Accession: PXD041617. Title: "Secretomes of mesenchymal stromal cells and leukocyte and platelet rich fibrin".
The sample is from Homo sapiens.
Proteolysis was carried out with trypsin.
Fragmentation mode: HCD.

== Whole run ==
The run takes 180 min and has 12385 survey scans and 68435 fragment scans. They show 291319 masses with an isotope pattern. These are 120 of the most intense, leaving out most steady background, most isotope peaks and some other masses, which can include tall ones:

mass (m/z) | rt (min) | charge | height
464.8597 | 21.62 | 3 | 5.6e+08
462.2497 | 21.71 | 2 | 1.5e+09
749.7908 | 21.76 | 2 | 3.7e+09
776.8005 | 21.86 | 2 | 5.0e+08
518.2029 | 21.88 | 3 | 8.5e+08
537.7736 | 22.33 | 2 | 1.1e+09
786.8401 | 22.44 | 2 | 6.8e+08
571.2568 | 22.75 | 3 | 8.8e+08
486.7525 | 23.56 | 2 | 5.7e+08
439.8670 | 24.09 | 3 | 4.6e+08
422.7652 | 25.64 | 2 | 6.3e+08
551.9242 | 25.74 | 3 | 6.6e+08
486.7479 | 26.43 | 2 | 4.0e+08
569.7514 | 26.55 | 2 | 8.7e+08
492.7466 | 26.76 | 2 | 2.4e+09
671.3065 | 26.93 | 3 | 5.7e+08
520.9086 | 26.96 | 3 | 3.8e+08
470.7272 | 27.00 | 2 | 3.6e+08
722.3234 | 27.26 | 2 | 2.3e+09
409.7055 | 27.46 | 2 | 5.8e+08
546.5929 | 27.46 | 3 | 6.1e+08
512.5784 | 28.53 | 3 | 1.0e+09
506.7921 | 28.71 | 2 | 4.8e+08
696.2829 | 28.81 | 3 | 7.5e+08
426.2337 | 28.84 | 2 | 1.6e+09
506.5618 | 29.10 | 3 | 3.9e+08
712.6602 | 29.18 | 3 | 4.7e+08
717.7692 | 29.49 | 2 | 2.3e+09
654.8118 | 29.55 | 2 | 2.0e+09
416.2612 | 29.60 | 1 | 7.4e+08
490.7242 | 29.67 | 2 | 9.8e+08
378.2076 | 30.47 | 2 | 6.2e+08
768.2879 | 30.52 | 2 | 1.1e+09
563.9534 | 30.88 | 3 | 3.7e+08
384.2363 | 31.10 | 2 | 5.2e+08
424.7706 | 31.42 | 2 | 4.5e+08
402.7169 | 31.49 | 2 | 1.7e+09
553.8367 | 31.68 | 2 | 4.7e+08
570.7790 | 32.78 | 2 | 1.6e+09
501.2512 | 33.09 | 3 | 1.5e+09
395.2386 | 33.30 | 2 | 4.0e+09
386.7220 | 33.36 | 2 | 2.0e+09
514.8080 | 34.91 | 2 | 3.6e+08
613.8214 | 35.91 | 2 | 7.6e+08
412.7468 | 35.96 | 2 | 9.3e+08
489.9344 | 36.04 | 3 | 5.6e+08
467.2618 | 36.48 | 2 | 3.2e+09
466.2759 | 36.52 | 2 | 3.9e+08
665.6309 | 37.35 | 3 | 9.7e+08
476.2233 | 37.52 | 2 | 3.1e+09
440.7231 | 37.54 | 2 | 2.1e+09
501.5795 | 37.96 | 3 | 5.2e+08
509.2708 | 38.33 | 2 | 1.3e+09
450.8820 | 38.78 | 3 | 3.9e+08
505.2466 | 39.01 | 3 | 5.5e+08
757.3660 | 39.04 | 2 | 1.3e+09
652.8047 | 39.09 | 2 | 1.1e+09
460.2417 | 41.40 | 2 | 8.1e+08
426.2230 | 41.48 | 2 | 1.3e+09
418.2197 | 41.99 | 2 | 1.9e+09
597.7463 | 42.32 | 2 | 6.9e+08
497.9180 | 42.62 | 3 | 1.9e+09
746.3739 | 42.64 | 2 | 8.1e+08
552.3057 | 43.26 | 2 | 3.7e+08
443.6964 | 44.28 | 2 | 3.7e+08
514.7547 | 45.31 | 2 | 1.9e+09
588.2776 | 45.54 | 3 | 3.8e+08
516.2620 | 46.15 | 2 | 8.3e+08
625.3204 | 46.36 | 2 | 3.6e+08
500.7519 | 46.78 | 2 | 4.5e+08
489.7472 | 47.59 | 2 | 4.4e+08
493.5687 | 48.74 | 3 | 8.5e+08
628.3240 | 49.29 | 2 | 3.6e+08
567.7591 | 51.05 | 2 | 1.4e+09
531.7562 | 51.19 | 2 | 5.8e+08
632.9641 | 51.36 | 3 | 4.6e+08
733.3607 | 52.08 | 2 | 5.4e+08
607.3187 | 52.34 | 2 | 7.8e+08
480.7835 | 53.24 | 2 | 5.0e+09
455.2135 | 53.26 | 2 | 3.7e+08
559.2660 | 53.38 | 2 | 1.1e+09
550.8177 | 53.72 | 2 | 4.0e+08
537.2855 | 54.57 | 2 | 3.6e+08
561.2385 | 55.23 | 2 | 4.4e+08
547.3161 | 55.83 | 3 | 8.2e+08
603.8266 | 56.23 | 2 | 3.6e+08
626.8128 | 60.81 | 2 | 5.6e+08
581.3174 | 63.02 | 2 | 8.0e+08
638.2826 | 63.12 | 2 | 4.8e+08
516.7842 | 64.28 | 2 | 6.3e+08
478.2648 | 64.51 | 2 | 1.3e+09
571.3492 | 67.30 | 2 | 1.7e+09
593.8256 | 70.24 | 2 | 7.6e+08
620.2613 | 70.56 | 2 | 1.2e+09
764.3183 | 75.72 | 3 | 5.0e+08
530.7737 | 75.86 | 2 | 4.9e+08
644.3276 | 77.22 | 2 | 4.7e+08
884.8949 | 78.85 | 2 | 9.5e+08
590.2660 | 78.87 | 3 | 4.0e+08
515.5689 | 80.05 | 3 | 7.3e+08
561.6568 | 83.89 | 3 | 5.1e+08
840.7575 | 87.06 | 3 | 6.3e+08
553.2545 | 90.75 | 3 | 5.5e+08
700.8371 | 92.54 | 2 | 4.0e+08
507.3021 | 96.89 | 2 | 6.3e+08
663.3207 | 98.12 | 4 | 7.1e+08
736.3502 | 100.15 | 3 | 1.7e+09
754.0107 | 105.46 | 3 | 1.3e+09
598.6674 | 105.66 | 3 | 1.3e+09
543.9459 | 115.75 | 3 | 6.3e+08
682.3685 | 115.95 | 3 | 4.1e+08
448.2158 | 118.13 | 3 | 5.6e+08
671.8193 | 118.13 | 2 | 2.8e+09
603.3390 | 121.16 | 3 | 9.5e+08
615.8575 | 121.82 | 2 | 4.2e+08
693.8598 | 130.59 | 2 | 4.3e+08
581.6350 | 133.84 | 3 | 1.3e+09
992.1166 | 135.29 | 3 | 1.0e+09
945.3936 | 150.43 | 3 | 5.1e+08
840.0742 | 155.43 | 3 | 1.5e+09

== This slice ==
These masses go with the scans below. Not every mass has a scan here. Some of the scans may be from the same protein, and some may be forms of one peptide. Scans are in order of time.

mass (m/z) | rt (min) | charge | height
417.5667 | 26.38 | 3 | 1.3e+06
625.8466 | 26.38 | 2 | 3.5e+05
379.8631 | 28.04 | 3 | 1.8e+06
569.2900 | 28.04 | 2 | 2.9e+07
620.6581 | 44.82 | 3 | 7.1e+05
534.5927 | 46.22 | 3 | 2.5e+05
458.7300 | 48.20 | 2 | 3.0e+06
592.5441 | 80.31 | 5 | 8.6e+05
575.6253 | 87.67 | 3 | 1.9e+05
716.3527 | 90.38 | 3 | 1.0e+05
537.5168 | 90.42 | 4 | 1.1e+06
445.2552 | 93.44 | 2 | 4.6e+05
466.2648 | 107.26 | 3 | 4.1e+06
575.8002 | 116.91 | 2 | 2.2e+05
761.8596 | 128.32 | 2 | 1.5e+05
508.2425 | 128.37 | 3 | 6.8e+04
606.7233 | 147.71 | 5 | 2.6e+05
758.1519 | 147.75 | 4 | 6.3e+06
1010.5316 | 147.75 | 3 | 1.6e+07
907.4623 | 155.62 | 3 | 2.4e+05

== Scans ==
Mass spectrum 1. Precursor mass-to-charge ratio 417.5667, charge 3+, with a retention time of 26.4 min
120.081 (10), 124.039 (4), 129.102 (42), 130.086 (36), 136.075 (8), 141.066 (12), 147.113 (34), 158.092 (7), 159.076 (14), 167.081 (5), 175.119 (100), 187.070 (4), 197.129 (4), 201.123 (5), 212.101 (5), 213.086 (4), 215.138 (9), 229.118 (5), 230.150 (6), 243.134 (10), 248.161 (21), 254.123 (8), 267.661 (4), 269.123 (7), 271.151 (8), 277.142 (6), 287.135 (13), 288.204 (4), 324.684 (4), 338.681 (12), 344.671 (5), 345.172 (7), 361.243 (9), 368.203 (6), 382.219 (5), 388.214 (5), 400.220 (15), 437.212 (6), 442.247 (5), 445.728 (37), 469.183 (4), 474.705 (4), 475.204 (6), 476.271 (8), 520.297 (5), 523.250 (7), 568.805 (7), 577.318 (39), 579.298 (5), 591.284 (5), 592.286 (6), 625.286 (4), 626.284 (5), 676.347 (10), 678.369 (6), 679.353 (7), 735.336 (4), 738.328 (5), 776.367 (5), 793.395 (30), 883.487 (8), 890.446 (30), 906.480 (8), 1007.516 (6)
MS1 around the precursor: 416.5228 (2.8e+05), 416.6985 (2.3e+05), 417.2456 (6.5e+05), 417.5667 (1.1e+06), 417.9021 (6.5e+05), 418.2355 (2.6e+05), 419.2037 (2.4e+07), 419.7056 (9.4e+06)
What each peak is: y1-H2O = 129.102, y1-NH3 = 130.086, y1 = 147.113, b2 = 212.101, y2-H2O = 230.150, y2 = 248.161, b6²⁺ = 338.681, y3 = 361.243, b3 = 368.203, b7²⁺ = 388.214, b8-NH3²⁺ = 437.212, y8²⁺ = 442.247, b8²⁺ = 445.728, y4 = 476.271, y9²⁺ = 520.297, internal PPNVD = 523.250, y10-NH3²⁺ = 568.805, y10²⁺ = 577.318, b6 = 676.347, y8 = 883.487, b8 = 890.446
Hits:
1. PNRPPNVDLTK | 99%
Protein: FYN-binding protein 1 (FYB1, O15117)

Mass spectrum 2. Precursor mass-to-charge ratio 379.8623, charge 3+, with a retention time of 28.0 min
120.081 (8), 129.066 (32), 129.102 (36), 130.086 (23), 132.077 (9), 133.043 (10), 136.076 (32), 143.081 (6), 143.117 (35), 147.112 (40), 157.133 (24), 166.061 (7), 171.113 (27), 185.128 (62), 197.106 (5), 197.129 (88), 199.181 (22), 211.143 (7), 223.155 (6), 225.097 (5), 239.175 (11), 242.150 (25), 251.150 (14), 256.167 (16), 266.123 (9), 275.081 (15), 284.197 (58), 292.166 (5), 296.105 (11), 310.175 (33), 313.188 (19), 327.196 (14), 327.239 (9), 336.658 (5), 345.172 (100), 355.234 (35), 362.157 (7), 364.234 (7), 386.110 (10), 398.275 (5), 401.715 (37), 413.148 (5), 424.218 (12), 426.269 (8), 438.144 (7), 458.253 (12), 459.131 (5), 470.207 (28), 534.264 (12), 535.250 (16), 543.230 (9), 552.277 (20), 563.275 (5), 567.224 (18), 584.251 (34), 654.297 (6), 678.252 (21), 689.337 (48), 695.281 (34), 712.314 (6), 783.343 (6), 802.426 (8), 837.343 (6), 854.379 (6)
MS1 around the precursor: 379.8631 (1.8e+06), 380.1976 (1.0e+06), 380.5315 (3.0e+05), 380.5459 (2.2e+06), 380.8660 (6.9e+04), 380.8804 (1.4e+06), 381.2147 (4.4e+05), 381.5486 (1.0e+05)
What each peak is: y1-H2O = 129.102, y1-NH3 = 130.086, Imm-C(cam) = 133.043, Imm-Y = 136.076, y1 = 147.112, a2 = 157.133, b2 = 185.128, internal AVA = 242.150, b3 = 284.197, y2-H2O = 292.166, y2 = 310.175, internal AVAA = 313.188, a4 = 327.239, b4 = 355.234, a5 = 398.275, b5 = 426.269, internal NC[Carbamidomethyl]Y = 438.144, y3 = 470.207, y4-NH3 = 567.224, y4 = 584.251, y5-NH3 = 695.281, y5 = 712.314, y6 = 783.343, y7-NH3 = 837.343, y7 = 854.379
Hits:
1. IAVAAQNC[Carbamidomethyl]YK | 99%
Protein: Triosephosphate isomerase (TPI1, P60174)

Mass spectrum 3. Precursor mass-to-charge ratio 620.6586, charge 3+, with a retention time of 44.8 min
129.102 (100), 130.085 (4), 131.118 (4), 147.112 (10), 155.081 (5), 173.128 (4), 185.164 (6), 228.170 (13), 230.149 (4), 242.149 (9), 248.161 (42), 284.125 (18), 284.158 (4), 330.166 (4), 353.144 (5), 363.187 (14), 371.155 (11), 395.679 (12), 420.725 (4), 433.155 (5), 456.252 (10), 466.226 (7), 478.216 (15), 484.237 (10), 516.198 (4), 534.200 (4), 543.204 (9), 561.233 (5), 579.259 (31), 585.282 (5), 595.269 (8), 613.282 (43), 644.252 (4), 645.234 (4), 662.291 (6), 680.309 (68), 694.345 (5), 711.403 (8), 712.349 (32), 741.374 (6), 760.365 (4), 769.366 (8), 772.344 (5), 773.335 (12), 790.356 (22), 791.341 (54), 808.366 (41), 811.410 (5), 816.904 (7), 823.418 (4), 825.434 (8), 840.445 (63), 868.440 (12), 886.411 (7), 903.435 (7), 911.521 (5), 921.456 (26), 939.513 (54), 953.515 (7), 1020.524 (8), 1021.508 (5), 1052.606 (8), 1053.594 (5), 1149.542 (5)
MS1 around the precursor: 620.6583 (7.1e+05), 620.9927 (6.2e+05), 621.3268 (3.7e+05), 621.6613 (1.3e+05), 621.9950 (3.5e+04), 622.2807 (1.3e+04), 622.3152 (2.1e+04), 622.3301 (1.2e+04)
What each peak is: y1-H2O = 129.102, y1-NH3 = 130.085, y1 = 147.112, internal PG = 155.081, b2 = 228.170, y2-H2O = 230.149, internal IQ = 242.149, y2 = 248.161, internal PGE = 284.125, internal ESL = 330.166, y3 = 363.187, internal PGES = 371.155, y7-H2O²⁺ = 395.679, b8²⁺ = 420.725, internal TTDD = 433.155, y4 = 478.216, internal PGESL = 484.237, y5 = 579.259, internal PGESLE = 613.282, y6-H2O = 662.291, y6 = 680.309, b7 = 711.403, y7-H2O = 790.356, y7-NH3 = 791.341, y7 = 808.366, y15²⁺ = 816.904, b8-NH3 = 823.418, b8 = 840.445, y8-H2O = 903.435, a9 = 911.521, y8 = 921.456, b9 = 939.513, y9 = 1020.524, b10 = 1052.606, y10 = 1149.542
Hits:
1. VKPGESLEVIQTTDDTK | 99%
Protein: FYN-binding protein 1 (FYB1, O15117)

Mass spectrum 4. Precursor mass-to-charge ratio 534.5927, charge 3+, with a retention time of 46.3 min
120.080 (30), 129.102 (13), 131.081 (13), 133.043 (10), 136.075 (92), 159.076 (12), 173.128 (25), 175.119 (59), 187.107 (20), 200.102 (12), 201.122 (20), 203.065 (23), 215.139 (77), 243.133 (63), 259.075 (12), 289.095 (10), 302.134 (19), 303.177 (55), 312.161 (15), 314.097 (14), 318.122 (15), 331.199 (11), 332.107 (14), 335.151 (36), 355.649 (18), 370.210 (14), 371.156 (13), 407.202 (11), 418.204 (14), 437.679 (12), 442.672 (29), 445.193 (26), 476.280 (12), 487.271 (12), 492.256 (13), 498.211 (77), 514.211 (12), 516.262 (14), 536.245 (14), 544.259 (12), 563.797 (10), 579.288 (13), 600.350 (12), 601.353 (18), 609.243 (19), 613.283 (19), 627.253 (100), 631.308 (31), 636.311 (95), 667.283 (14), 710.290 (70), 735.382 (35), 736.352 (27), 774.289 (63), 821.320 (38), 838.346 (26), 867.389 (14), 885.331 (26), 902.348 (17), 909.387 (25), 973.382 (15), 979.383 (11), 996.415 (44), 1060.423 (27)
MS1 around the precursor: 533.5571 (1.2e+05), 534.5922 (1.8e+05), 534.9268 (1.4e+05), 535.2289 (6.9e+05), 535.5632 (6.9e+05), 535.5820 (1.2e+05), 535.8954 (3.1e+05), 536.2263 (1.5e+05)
What each peak is: Imm-Y = 136.075, y1 = 175.119, a2 = 201.122, y4 = 492.256, y5 = 579.288, y6 = 636.311, y7 = 735.382, b6 = 736.352, b7 = 867.389
Hits:
1. IDKTDYMVGSYGPR | 90%
Protein: Rho GDP-dissociation inhibitor 1 (ARHGDIA, P52565)
Likely also present: LESDVSAQM[Oxidation]EYC[Carbamidomethyl]R [z=3] - b2 = 243.133, y2 = 335.151, b4 = 445.193, y3 = 498.211, b5 = 544.259, y4 = 627.253, y5 = 774.289, y6 = 902.348, y7 = 973.382, y8 = 1060.423

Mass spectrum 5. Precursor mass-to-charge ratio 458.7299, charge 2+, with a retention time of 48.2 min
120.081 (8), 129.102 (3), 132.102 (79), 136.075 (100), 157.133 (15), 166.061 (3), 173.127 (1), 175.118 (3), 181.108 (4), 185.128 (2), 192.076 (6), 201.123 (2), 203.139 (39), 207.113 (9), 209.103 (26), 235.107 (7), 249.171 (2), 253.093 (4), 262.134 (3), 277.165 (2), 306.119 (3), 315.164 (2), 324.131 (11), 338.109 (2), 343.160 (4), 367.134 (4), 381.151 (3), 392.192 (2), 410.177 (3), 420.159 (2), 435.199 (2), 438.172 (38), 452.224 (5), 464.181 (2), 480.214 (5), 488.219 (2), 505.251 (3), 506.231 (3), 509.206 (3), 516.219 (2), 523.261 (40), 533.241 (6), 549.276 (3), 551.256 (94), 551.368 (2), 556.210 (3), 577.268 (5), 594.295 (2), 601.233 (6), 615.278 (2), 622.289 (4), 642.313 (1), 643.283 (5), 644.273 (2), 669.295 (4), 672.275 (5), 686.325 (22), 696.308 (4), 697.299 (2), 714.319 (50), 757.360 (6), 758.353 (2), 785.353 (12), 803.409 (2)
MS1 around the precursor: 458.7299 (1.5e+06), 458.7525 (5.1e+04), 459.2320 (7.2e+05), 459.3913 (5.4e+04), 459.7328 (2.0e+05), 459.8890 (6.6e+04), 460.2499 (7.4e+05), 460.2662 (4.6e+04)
What each peak is: y1 = 132.102, Imm-Y = 136.075, a2 = 181.108, y2-H2O = 185.128, y2 = 203.139, internal YA-CO = 207.113, b2 = 209.103, internal YA = 235.107, internal HD = 253.093, b3-H2O = 306.119, b3 = 324.131, internal DGGI = 343.160, internal HDGG = 367.134, b4 = 381.151, a5 = 410.177, b5-H2O = 420.159, b5 = 438.172, a6 = 523.261, b6-H2O = 533.241, b6 = 551.256, a7 = 686.325, b7-H2O = 696.308, b7 = 714.319, a8 = 757.360, b8 = 785.353
Hits:
1. AHDGGIYAI | 99%
Protein: WD repeat-containing protein 1 (WDR1, O75083)

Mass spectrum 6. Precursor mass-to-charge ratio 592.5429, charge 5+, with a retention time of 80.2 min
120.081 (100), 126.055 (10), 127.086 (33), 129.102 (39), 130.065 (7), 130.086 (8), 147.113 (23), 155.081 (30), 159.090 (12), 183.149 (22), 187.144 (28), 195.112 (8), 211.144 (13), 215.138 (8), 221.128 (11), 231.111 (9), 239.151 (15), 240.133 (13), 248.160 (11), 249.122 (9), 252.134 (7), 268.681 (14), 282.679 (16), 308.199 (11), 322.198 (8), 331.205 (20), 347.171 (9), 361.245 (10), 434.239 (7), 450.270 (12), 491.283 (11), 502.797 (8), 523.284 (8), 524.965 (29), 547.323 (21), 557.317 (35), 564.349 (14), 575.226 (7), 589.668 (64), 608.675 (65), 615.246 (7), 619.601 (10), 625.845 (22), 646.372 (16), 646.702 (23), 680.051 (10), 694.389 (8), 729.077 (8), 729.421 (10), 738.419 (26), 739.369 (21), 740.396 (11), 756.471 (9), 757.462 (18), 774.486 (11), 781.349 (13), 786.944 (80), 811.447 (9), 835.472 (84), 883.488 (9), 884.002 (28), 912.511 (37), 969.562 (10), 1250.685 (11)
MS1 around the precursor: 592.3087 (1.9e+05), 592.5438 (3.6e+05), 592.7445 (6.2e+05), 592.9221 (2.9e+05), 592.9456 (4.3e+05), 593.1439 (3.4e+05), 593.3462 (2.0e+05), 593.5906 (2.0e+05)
Compared with scan 1, the neutral mass is about 1708.00 Da heavier. Recurring here: that scan's y1, y2, y3 and y8.
What each peak is: b2-H2O²⁺ = 120.081, internal GP-CO = 127.086, y1-H2O = 129.102, y1-NH3 = 130.086, y1 = 147.113, internal GP = 155.081, internal PL-CO = 183.149, internal TL-CO = 187.144, internal PP = 195.112, internal PL = 211.144, internal TL = 215.138, internal FT-CO = 221.128, internal FT-H2O = 231.111, b2-H2O = 239.151, b2-NH3 = 240.133, y2 = 248.160, internal FT = 249.122, internal GPP = 252.134, b5²⁺ = 282.679, internal PLP = 308.199, b6-H2O²⁺ = 322.198, b6²⁺ = 331.205, y3 = 361.245, b4-NH3 = 450.270, b9-H2O²⁺ = 502.797, y14³⁺ = 524.965, b5-NH3 = 547.323, y15³⁺ = 557.317, b5 = 564.349, y16³⁺ = 589.668, y17³⁺ = 608.675, y11²⁺ = 625.845, y18³⁺ = 646.372, y18³⁺ 13C = 646.702, y19³⁺ = 680.051, y20³⁺ = 729.077, y13-H2O²⁺ = 729.421, y13²⁺ = 738.419, b7-H2O = 756.471, b7-NH3 = 757.462, b7 = 774.486, y14²⁺ = 786.944, y15²⁺ = 835.472, y8 = 883.488, y16²⁺ = 884.002, y17²⁺ = 912.511, y11 = 1250.685
Hits:
1. QKPLPPLFTLGPPPPKPNRPPNVDLTK | 99%
Protein: FYN-binding protein 1 (FYB1, O15117)

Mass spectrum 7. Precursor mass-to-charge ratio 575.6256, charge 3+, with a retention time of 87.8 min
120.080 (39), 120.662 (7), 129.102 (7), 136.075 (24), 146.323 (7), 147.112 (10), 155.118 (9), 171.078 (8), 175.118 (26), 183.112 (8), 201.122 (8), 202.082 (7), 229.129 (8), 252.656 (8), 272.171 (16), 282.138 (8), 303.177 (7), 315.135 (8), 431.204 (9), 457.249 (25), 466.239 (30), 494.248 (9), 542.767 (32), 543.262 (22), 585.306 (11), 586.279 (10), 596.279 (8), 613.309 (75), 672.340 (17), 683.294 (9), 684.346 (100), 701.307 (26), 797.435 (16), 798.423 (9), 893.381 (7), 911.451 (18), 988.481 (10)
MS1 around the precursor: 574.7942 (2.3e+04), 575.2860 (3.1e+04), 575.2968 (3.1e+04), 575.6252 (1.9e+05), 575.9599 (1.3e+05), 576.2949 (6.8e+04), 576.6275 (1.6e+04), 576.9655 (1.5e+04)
What each peak is: Imm-F = 120.080, Imm-Y = 136.075, y1 = 175.118, b2-H2O = 183.112, b2 = 201.122, y2 = 303.177, y3 = 466.239, b6 = 586.279, y4-NH3 = 596.279, y4 = 613.309, b7-H2O = 683.294, y5 = 684.346, b7 = 701.307, y6 = 797.435
Hits:
1. ISQGEADINIAFYQR | 99%
Protein: Neutrophil collagenase (MMP8, P22894)

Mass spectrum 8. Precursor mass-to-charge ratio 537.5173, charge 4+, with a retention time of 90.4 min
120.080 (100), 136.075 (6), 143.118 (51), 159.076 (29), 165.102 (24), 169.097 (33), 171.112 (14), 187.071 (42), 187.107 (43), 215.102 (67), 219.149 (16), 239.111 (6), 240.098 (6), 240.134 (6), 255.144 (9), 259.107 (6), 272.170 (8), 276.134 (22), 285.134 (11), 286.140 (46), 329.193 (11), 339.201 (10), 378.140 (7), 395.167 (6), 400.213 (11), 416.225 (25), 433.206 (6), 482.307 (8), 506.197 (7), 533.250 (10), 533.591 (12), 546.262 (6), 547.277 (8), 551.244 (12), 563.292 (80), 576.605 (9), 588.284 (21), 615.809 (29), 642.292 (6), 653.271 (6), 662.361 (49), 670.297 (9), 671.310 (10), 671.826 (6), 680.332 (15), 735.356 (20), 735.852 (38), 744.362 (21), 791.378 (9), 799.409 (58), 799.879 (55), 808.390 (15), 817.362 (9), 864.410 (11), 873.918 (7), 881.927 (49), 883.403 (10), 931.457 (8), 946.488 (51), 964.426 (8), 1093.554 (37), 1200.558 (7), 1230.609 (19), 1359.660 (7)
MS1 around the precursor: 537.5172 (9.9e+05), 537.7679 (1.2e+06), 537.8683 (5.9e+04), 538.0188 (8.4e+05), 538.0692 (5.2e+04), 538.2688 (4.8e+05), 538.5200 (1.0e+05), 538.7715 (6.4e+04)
What each peak is: Imm-F = 120.080, internal AV-CO = 143.118, internal DA-CO = 159.076, y3²⁺ = 165.102, internal AV = 171.112, internal DA = 187.071, a2 = 187.107, b2 = 215.102, y2-NH3 = 255.144, y2 = 272.170, internal FQ = 276.134, internal HF = 285.134, b3 = 286.140, y3 = 329.193, internal QEH = 395.167, y7²⁺ = 400.213, y4 = 416.225, internal DAVF = 433.206, y5-NH3 = 546.262, y9²⁺ = 547.277, y5 = 563.292, y14³⁺ = 588.284, y10²⁺ = 615.809, y6 = 662.361, y11-NH3²⁺ = 671.826, y11²⁺ = 680.332, y12-H2O²⁺ = 735.356, y12-NH3²⁺ = 735.852, y12²⁺ = 744.362, y13-NH3²⁺ = 799.879, y13²⁺ = 808.390, y14²⁺ = 881.927, y15²⁺ = 931.457, y8 = 946.488, y9 = 1093.554, y10 = 1230.609, y11 = 1359.660
Hits:
1. VDAVFQQEHFFHVFSGPR | 99%
Protein: Neutrophil collagenase (MMP8, P22894)

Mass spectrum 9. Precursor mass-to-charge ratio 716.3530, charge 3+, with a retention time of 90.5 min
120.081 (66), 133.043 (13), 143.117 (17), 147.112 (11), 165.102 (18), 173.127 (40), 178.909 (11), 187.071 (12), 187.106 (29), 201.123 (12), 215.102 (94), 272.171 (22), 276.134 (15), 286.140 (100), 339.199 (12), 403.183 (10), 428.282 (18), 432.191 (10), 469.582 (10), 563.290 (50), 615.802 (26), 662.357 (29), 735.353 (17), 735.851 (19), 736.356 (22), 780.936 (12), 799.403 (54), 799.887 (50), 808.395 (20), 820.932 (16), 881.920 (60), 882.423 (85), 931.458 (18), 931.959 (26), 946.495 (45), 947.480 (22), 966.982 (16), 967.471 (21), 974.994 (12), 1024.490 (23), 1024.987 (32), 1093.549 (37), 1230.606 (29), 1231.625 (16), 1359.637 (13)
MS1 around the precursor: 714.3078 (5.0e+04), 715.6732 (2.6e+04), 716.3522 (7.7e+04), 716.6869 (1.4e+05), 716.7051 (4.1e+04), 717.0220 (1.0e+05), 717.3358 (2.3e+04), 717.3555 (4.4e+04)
The same neutral mass as scan 8, in a different charge state and at about the same time. Shared peaks include that scan's y8, y9, y10, y10²⁺, y11, y13²⁺, y14²⁺ and y15²⁺.
What each peak is: Imm-F = 120.081, y3²⁺ = 165.102, internal DA = 187.071, a2 = 187.106, b2 = 215.102, y2 = 272.171, internal FQ = 276.134, b3 = 286.140, y5 = 563.290, y10²⁺ = 615.802, y6 = 662.357, y12-H2O²⁺ = 735.353, y12-NH3²⁺ = 735.851, y12-NH3²⁺ 13C = 736.356, y13-H2O²⁺ = 799.403, y13-NH3²⁺ = 799.887, y13²⁺ = 808.395, y14²⁺ = 881.920, y14²⁺ 13C = 882.423, y15²⁺ = 931.458, y15²⁺ 13C = 931.959, y8 = 946.495, y16²⁺ = 966.982, y17²⁺ = 1024.490, y17²⁺ 13C = 1024.987, y9 = 1093.549, y10 = 1230.606, y11 = 1359.637
Hits:
1. VDAVFQQEHFFHVFSGPR | 99%
Protein: Neutrophil collagenase (MMP8, P22894)

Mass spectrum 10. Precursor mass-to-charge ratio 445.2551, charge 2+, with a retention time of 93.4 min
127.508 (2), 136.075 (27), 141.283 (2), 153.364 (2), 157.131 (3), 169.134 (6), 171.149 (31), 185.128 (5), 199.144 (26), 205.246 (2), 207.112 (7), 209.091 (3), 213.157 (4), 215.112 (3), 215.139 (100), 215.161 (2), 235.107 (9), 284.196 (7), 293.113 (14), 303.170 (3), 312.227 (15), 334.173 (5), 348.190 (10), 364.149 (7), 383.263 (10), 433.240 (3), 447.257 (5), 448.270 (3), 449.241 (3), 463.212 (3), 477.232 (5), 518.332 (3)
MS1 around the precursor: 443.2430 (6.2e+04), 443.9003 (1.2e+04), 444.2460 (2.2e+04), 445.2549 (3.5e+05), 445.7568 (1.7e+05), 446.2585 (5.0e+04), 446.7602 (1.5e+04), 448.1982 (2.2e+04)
What each peak is: Imm-Y = 136.075, a2 = 171.149, internal LA = 185.128, b2 = 199.144, internal AY-CO = 207.112, y2 = 215.139, internal AY = 235.107, internal VLA = 284.196, internal YE = 293.113, b3 = 312.227, internal LAY = 348.190, internal AYE = 364.149, b4 = 383.263, internal VLAY = 447.257, internal LAYE = 477.232
Hits:
1. VVLAYEPV | 90%
Protein: Triosephosphate isomerase (TPI1, P60174)

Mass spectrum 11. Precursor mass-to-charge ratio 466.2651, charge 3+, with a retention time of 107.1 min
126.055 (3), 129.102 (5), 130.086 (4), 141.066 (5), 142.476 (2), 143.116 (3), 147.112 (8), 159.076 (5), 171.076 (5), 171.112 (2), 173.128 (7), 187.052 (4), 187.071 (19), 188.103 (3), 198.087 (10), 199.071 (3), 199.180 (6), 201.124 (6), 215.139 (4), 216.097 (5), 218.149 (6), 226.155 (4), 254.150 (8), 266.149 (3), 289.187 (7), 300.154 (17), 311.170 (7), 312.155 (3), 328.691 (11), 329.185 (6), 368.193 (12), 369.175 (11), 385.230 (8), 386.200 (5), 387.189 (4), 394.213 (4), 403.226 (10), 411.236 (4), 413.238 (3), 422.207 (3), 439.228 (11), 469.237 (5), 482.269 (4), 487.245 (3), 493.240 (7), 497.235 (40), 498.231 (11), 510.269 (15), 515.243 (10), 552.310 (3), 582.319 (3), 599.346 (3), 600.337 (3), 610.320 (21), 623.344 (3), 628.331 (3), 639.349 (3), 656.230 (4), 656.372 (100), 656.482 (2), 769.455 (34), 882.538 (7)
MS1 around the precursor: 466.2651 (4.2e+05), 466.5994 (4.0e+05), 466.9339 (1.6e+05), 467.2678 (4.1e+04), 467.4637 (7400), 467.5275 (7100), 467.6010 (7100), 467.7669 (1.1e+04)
What each peak is: y1-H2O = 129.102, y1-NH3 = 130.086, internal GT[Dehydrated] = 141.066, internal LG-CO = 143.116, y1 = 147.112, internal GE-CO = 159.076, internal LG = 171.112, internal GE = 187.071, a2 = 188.103, b2-H2O = 198.087, b2-NH3 = 199.071, y2-NH3 = 201.124, b2 = 216.097, y2 = 218.149, internal IGT[Dehydrated] = 254.150, y3 = 289.187, internal LGE = 300.154, b3-H2O = 311.170, b3-NH3 = 312.155, y7²⁺ = 328.691, b3 = 329.185, b4-H2O = 368.193, b4-NH3 = 369.175, y8²⁺ = 385.230, b4 = 386.200, internal SLGE = 387.189, y4 = 403.226, internal LGEL = 413.238, b5-H2O = 497.235, b5 = 515.243, y6-NH3 = 582.319, y6 = 599.346, a6 = 600.337, b6-H2O = 610.320, b6 = 628.331, y7-NH3 = 639.349, y7 = 656.372, y8 = 769.455, y9 = 882.538
Hits:
1. QSLGELIGT[Dehydrated]LNAAK | 85%
2. other | 15%
Protein: Triosephosphate isomerase (TPI1, P60174)

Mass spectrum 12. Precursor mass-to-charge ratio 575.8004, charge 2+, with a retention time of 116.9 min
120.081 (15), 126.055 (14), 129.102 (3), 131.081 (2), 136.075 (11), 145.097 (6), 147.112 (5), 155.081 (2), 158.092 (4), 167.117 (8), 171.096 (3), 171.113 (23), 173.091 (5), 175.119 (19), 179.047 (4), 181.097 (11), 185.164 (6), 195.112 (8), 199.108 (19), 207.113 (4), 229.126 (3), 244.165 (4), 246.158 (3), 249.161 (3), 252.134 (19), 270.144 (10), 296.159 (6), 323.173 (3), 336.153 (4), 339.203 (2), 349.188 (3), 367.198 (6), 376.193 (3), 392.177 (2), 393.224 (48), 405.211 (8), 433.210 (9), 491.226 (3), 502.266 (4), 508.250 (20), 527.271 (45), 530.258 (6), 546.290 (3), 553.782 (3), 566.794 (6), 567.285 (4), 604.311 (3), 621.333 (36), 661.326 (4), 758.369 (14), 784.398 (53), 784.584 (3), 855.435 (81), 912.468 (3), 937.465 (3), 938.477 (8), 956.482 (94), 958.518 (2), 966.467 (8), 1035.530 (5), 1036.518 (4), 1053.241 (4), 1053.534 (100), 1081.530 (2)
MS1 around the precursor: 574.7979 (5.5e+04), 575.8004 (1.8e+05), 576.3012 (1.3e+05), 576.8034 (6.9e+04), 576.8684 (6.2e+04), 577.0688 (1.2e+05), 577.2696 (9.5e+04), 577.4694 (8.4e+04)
What each peak is: Imm-F = 120.081, Imm-Y = 136.075, internal TA-CO = 145.097, internal TA-H2O = 155.081, y1-NH3 = 158.092, a2 = 167.117, internal PT-CO = 171.113, internal TA = 173.091, y1 = 175.119, internal PT-H2O = 181.097, b2 = 195.112, internal PT = 199.108, y2-NH3 = 229.126, y2 = 246.158, internal PTA-H2O = 252.134, internal PTA = 270.144, b3 = 296.159, internal TAY = 336.153, a4 = 339.203, b4-H2O = 349.188, b4 = 367.198, y3-NH3 = 376.193, y3 = 393.224, internal PTAY = 433.210, y4-NH3 = 491.226, a5 = 502.266, y4 = 508.250, y9²⁺ = 527.271, b5 = 530.258, internal PTAYI = 546.290, p-H2O²⁺ = 566.794, p-NH3²⁺ = 567.285, y5-NH3 = 604.311, y5 = 621.333, b7 = 758.369, y6 = 784.398, y7 = 855.435, y8-H2O = 938.477, y8 = 956.482, y9-H2O = 1035.530, y9-NH3 = 1036.518, y9 = 1053.534
Hits:
1. PPTAYIDFAR | 99%
Protein: Triosephosphate isomerase (TPI1, P60174)

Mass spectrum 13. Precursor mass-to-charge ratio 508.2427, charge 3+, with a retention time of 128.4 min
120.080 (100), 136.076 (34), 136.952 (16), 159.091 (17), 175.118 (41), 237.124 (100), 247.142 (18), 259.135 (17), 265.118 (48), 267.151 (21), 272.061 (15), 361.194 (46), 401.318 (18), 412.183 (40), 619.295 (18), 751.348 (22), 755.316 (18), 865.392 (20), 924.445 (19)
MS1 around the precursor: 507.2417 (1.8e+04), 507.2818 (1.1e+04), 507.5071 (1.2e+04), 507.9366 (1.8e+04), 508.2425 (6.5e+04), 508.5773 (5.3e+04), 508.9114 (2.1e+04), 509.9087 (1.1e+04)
What each peak is: Imm-F = 120.080, Imm-Y = 136.076, Imm-W = 159.091, y1 = 175.118, a2 = 237.124, internal FV = 247.142, b2 = 265.118, y2 = 361.194, b3 = 412.183, y4-NH3 = 619.295, y5 = 751.348, y6 = 865.392
Hits:
1. TYFFVNDQFWR | 99%
Protein: Neutrophil collagenase (MMP8, P22894)

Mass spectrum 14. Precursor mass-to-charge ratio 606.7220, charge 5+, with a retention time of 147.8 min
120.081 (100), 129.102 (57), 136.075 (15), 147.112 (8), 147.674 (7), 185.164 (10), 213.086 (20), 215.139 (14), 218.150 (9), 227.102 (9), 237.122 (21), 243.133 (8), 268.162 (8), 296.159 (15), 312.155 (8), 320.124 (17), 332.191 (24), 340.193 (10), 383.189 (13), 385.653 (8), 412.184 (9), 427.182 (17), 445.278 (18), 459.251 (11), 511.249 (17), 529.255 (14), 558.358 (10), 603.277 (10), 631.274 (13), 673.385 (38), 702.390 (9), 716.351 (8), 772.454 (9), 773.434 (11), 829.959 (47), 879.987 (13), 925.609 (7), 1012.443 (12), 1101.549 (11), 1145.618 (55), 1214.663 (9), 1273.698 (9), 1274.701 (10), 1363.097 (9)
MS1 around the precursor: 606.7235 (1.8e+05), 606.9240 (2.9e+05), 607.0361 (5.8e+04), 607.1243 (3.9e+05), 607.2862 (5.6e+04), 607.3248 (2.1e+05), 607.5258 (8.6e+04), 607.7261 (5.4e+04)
What each peak is: Imm-F = 120.081, y1-H2O = 129.102, y1 = 147.112, internal PD = 213.086, a2 = 215.139, y2 = 218.150, internal PE = 227.102, b2 = 243.133, b3-H2O = 296.159, internal PDV = 312.155, internal DGF = 320.124, y3 = 332.191, b4-H2O = 383.189, internal PDVD = 427.182, y4 = 445.278, b5-H2O = 511.249, b5 = 529.255, y5 = 558.358, internal PDVDGF = 631.274, y6 = 673.385, y7 = 772.454, y16²⁺ = 829.959, b10 = 1012.443, y10 = 1145.618, y11 = 1273.698, y11 13C = 1274.701
Hits:
1. ELASQPDVDGFLVGGASLKPEFVDIINAK | 90%
Protein: Triosephosphate isomerase (TPI1, P60174)

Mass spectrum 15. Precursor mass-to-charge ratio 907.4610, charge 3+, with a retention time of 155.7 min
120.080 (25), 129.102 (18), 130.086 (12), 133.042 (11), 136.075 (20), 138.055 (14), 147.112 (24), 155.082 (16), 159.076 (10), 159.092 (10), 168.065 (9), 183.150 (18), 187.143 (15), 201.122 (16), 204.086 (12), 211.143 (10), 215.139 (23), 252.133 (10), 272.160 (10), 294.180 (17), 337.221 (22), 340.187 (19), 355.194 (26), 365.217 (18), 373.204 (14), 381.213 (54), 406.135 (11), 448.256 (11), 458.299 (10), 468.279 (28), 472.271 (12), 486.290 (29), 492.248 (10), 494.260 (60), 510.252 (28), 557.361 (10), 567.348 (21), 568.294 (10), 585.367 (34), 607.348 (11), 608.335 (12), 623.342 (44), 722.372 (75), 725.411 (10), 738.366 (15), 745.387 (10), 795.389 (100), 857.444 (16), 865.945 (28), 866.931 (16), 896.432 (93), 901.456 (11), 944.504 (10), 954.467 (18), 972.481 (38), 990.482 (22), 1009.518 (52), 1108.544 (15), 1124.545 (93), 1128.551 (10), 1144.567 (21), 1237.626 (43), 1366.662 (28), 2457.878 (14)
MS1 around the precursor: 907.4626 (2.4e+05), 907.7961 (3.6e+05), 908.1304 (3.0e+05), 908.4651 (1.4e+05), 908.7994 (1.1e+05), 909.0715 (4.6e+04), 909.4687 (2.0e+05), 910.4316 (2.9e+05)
What each peak is: Imm-F = 120.080, y1-H2O = 129.102, y1-NH3 = 130.086, Imm-C(cam) = 133.042, y1 = 147.112, internal PG = 155.082, b2 = 159.076, internal PL-CO = 183.150, internal LT-CO = 187.143, internal PL = 211.143, internal LT = 215.139, internal PGP = 252.133, b3 = 272.160, y2 = 294.180, internal PLE = 340.187, b4-H2O = 355.194, internal PGPL = 365.217, b4 = 373.204, y3 = 381.213, internal C[Carbamidomethyl]SSA = 406.135, a5 = 458.299, b5-H2O = 468.279, b5 = 486.290, y4-H2O = 492.248, internal PGPLE = 494.260, y4 = 510.252, a6 = 557.361, b6-H2O = 567.348, internal PLELD = 568.294, b6 = 585.367, y5 = 623.342, y6 = 738.366, b7 = 745.387, y7 = 795.389, y16²⁺ = 865.945, y8 = 896.432, y17²⁺ = 901.456, b10-H2O = 972.481, b10 = 990.482, y9 = 1009.518, y10 = 1124.545, b12 = 1144.567, y11 = 1237.626, y12 = 1366.662
Hits:
1. TGLTLVC[Carbamidomethyl]SSAPGPLELDLTGDLESFK | 99%
Protein: Rho GDP-dissociation inhibitor 1 (ARHGDIA, P52565)

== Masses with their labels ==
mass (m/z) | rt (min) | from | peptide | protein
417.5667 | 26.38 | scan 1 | PNRPPNVDLTK | FYB1
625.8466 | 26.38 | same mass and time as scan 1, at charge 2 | PNRPPNVDLTK | FYB1
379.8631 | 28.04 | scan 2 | IAVAAQNC[Carbamidomethyl]YK | TPI1
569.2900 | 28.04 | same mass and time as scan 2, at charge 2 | IAVAAQNC[Carbamidomethyl]YK | TPI1
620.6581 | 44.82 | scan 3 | VKPGESLEVIQTTDDTK | FYB1
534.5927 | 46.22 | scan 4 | IDKTDYMVGSYGPR | ARHGDIA
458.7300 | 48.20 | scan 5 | AHDGGIYAI | WDR1
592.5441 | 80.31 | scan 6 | QKPLPPLFTLGPPPPKPNRPPNVDLTK | FYB1
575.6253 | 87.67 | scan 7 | ISQGEADINIAFYQR | MMP8
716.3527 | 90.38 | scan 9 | VDAVFQQEHFFHVFSGPR | MMP8
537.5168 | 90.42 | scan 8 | VDAVFQQEHFFHVFSGPR | MMP8
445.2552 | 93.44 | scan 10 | VVLAYEPV | TPI1
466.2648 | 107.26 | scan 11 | QSLGELIGT[Dehydrated]LNAAK | TPI1
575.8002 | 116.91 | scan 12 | PPTAYIDFAR | TPI1
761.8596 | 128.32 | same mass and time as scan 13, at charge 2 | TYFFVNDQFWR | MMP8
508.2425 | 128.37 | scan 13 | TYFFVNDQFWR | MMP8
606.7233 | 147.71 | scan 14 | ELASQPDVDGFLVGGASLKPEFVDIINAK | TPI1
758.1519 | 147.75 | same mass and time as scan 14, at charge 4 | ELASQPDVDGFLVGGASLKPEFVDIINAK | TPI1
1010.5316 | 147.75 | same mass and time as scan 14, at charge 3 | ELASQPDVDGFLVGGASLKPEFVDIINAK | TPI1
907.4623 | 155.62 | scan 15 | TGLTLVC[Carbamidomethyl]SSAPGPLELDLTGDLESFK | ARHGDIA

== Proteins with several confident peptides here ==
- Scans 1, 3 and 6: 3 peptides of FYN-binding protein 1 (FYB1, O15117). These scans cover residues 344-370 and 729-745 of its 783 residues.
- Scans 2, 10, 11, 12 and 14: 5 peptides of Triosephosphate isomerase (TPI1, P60174). These scans cover residues 20-33, 44-53, 60-69, 161-168 and 220-248 of its 249 residues.
- Scans 4 and 15: 2 peptides of Rho GDP-dissociation inhibitor 1 (ARHGDIA, P52565). These scans cover residues 73-98 and 139-152 of its 204 residues.
- Scans 7, 8, 9 and 13: 3 peptides of Neutrophil collagenase (MMP8, P22894). These scans cover residues 151-165, 387-397 and 424-441 of its 467 residues.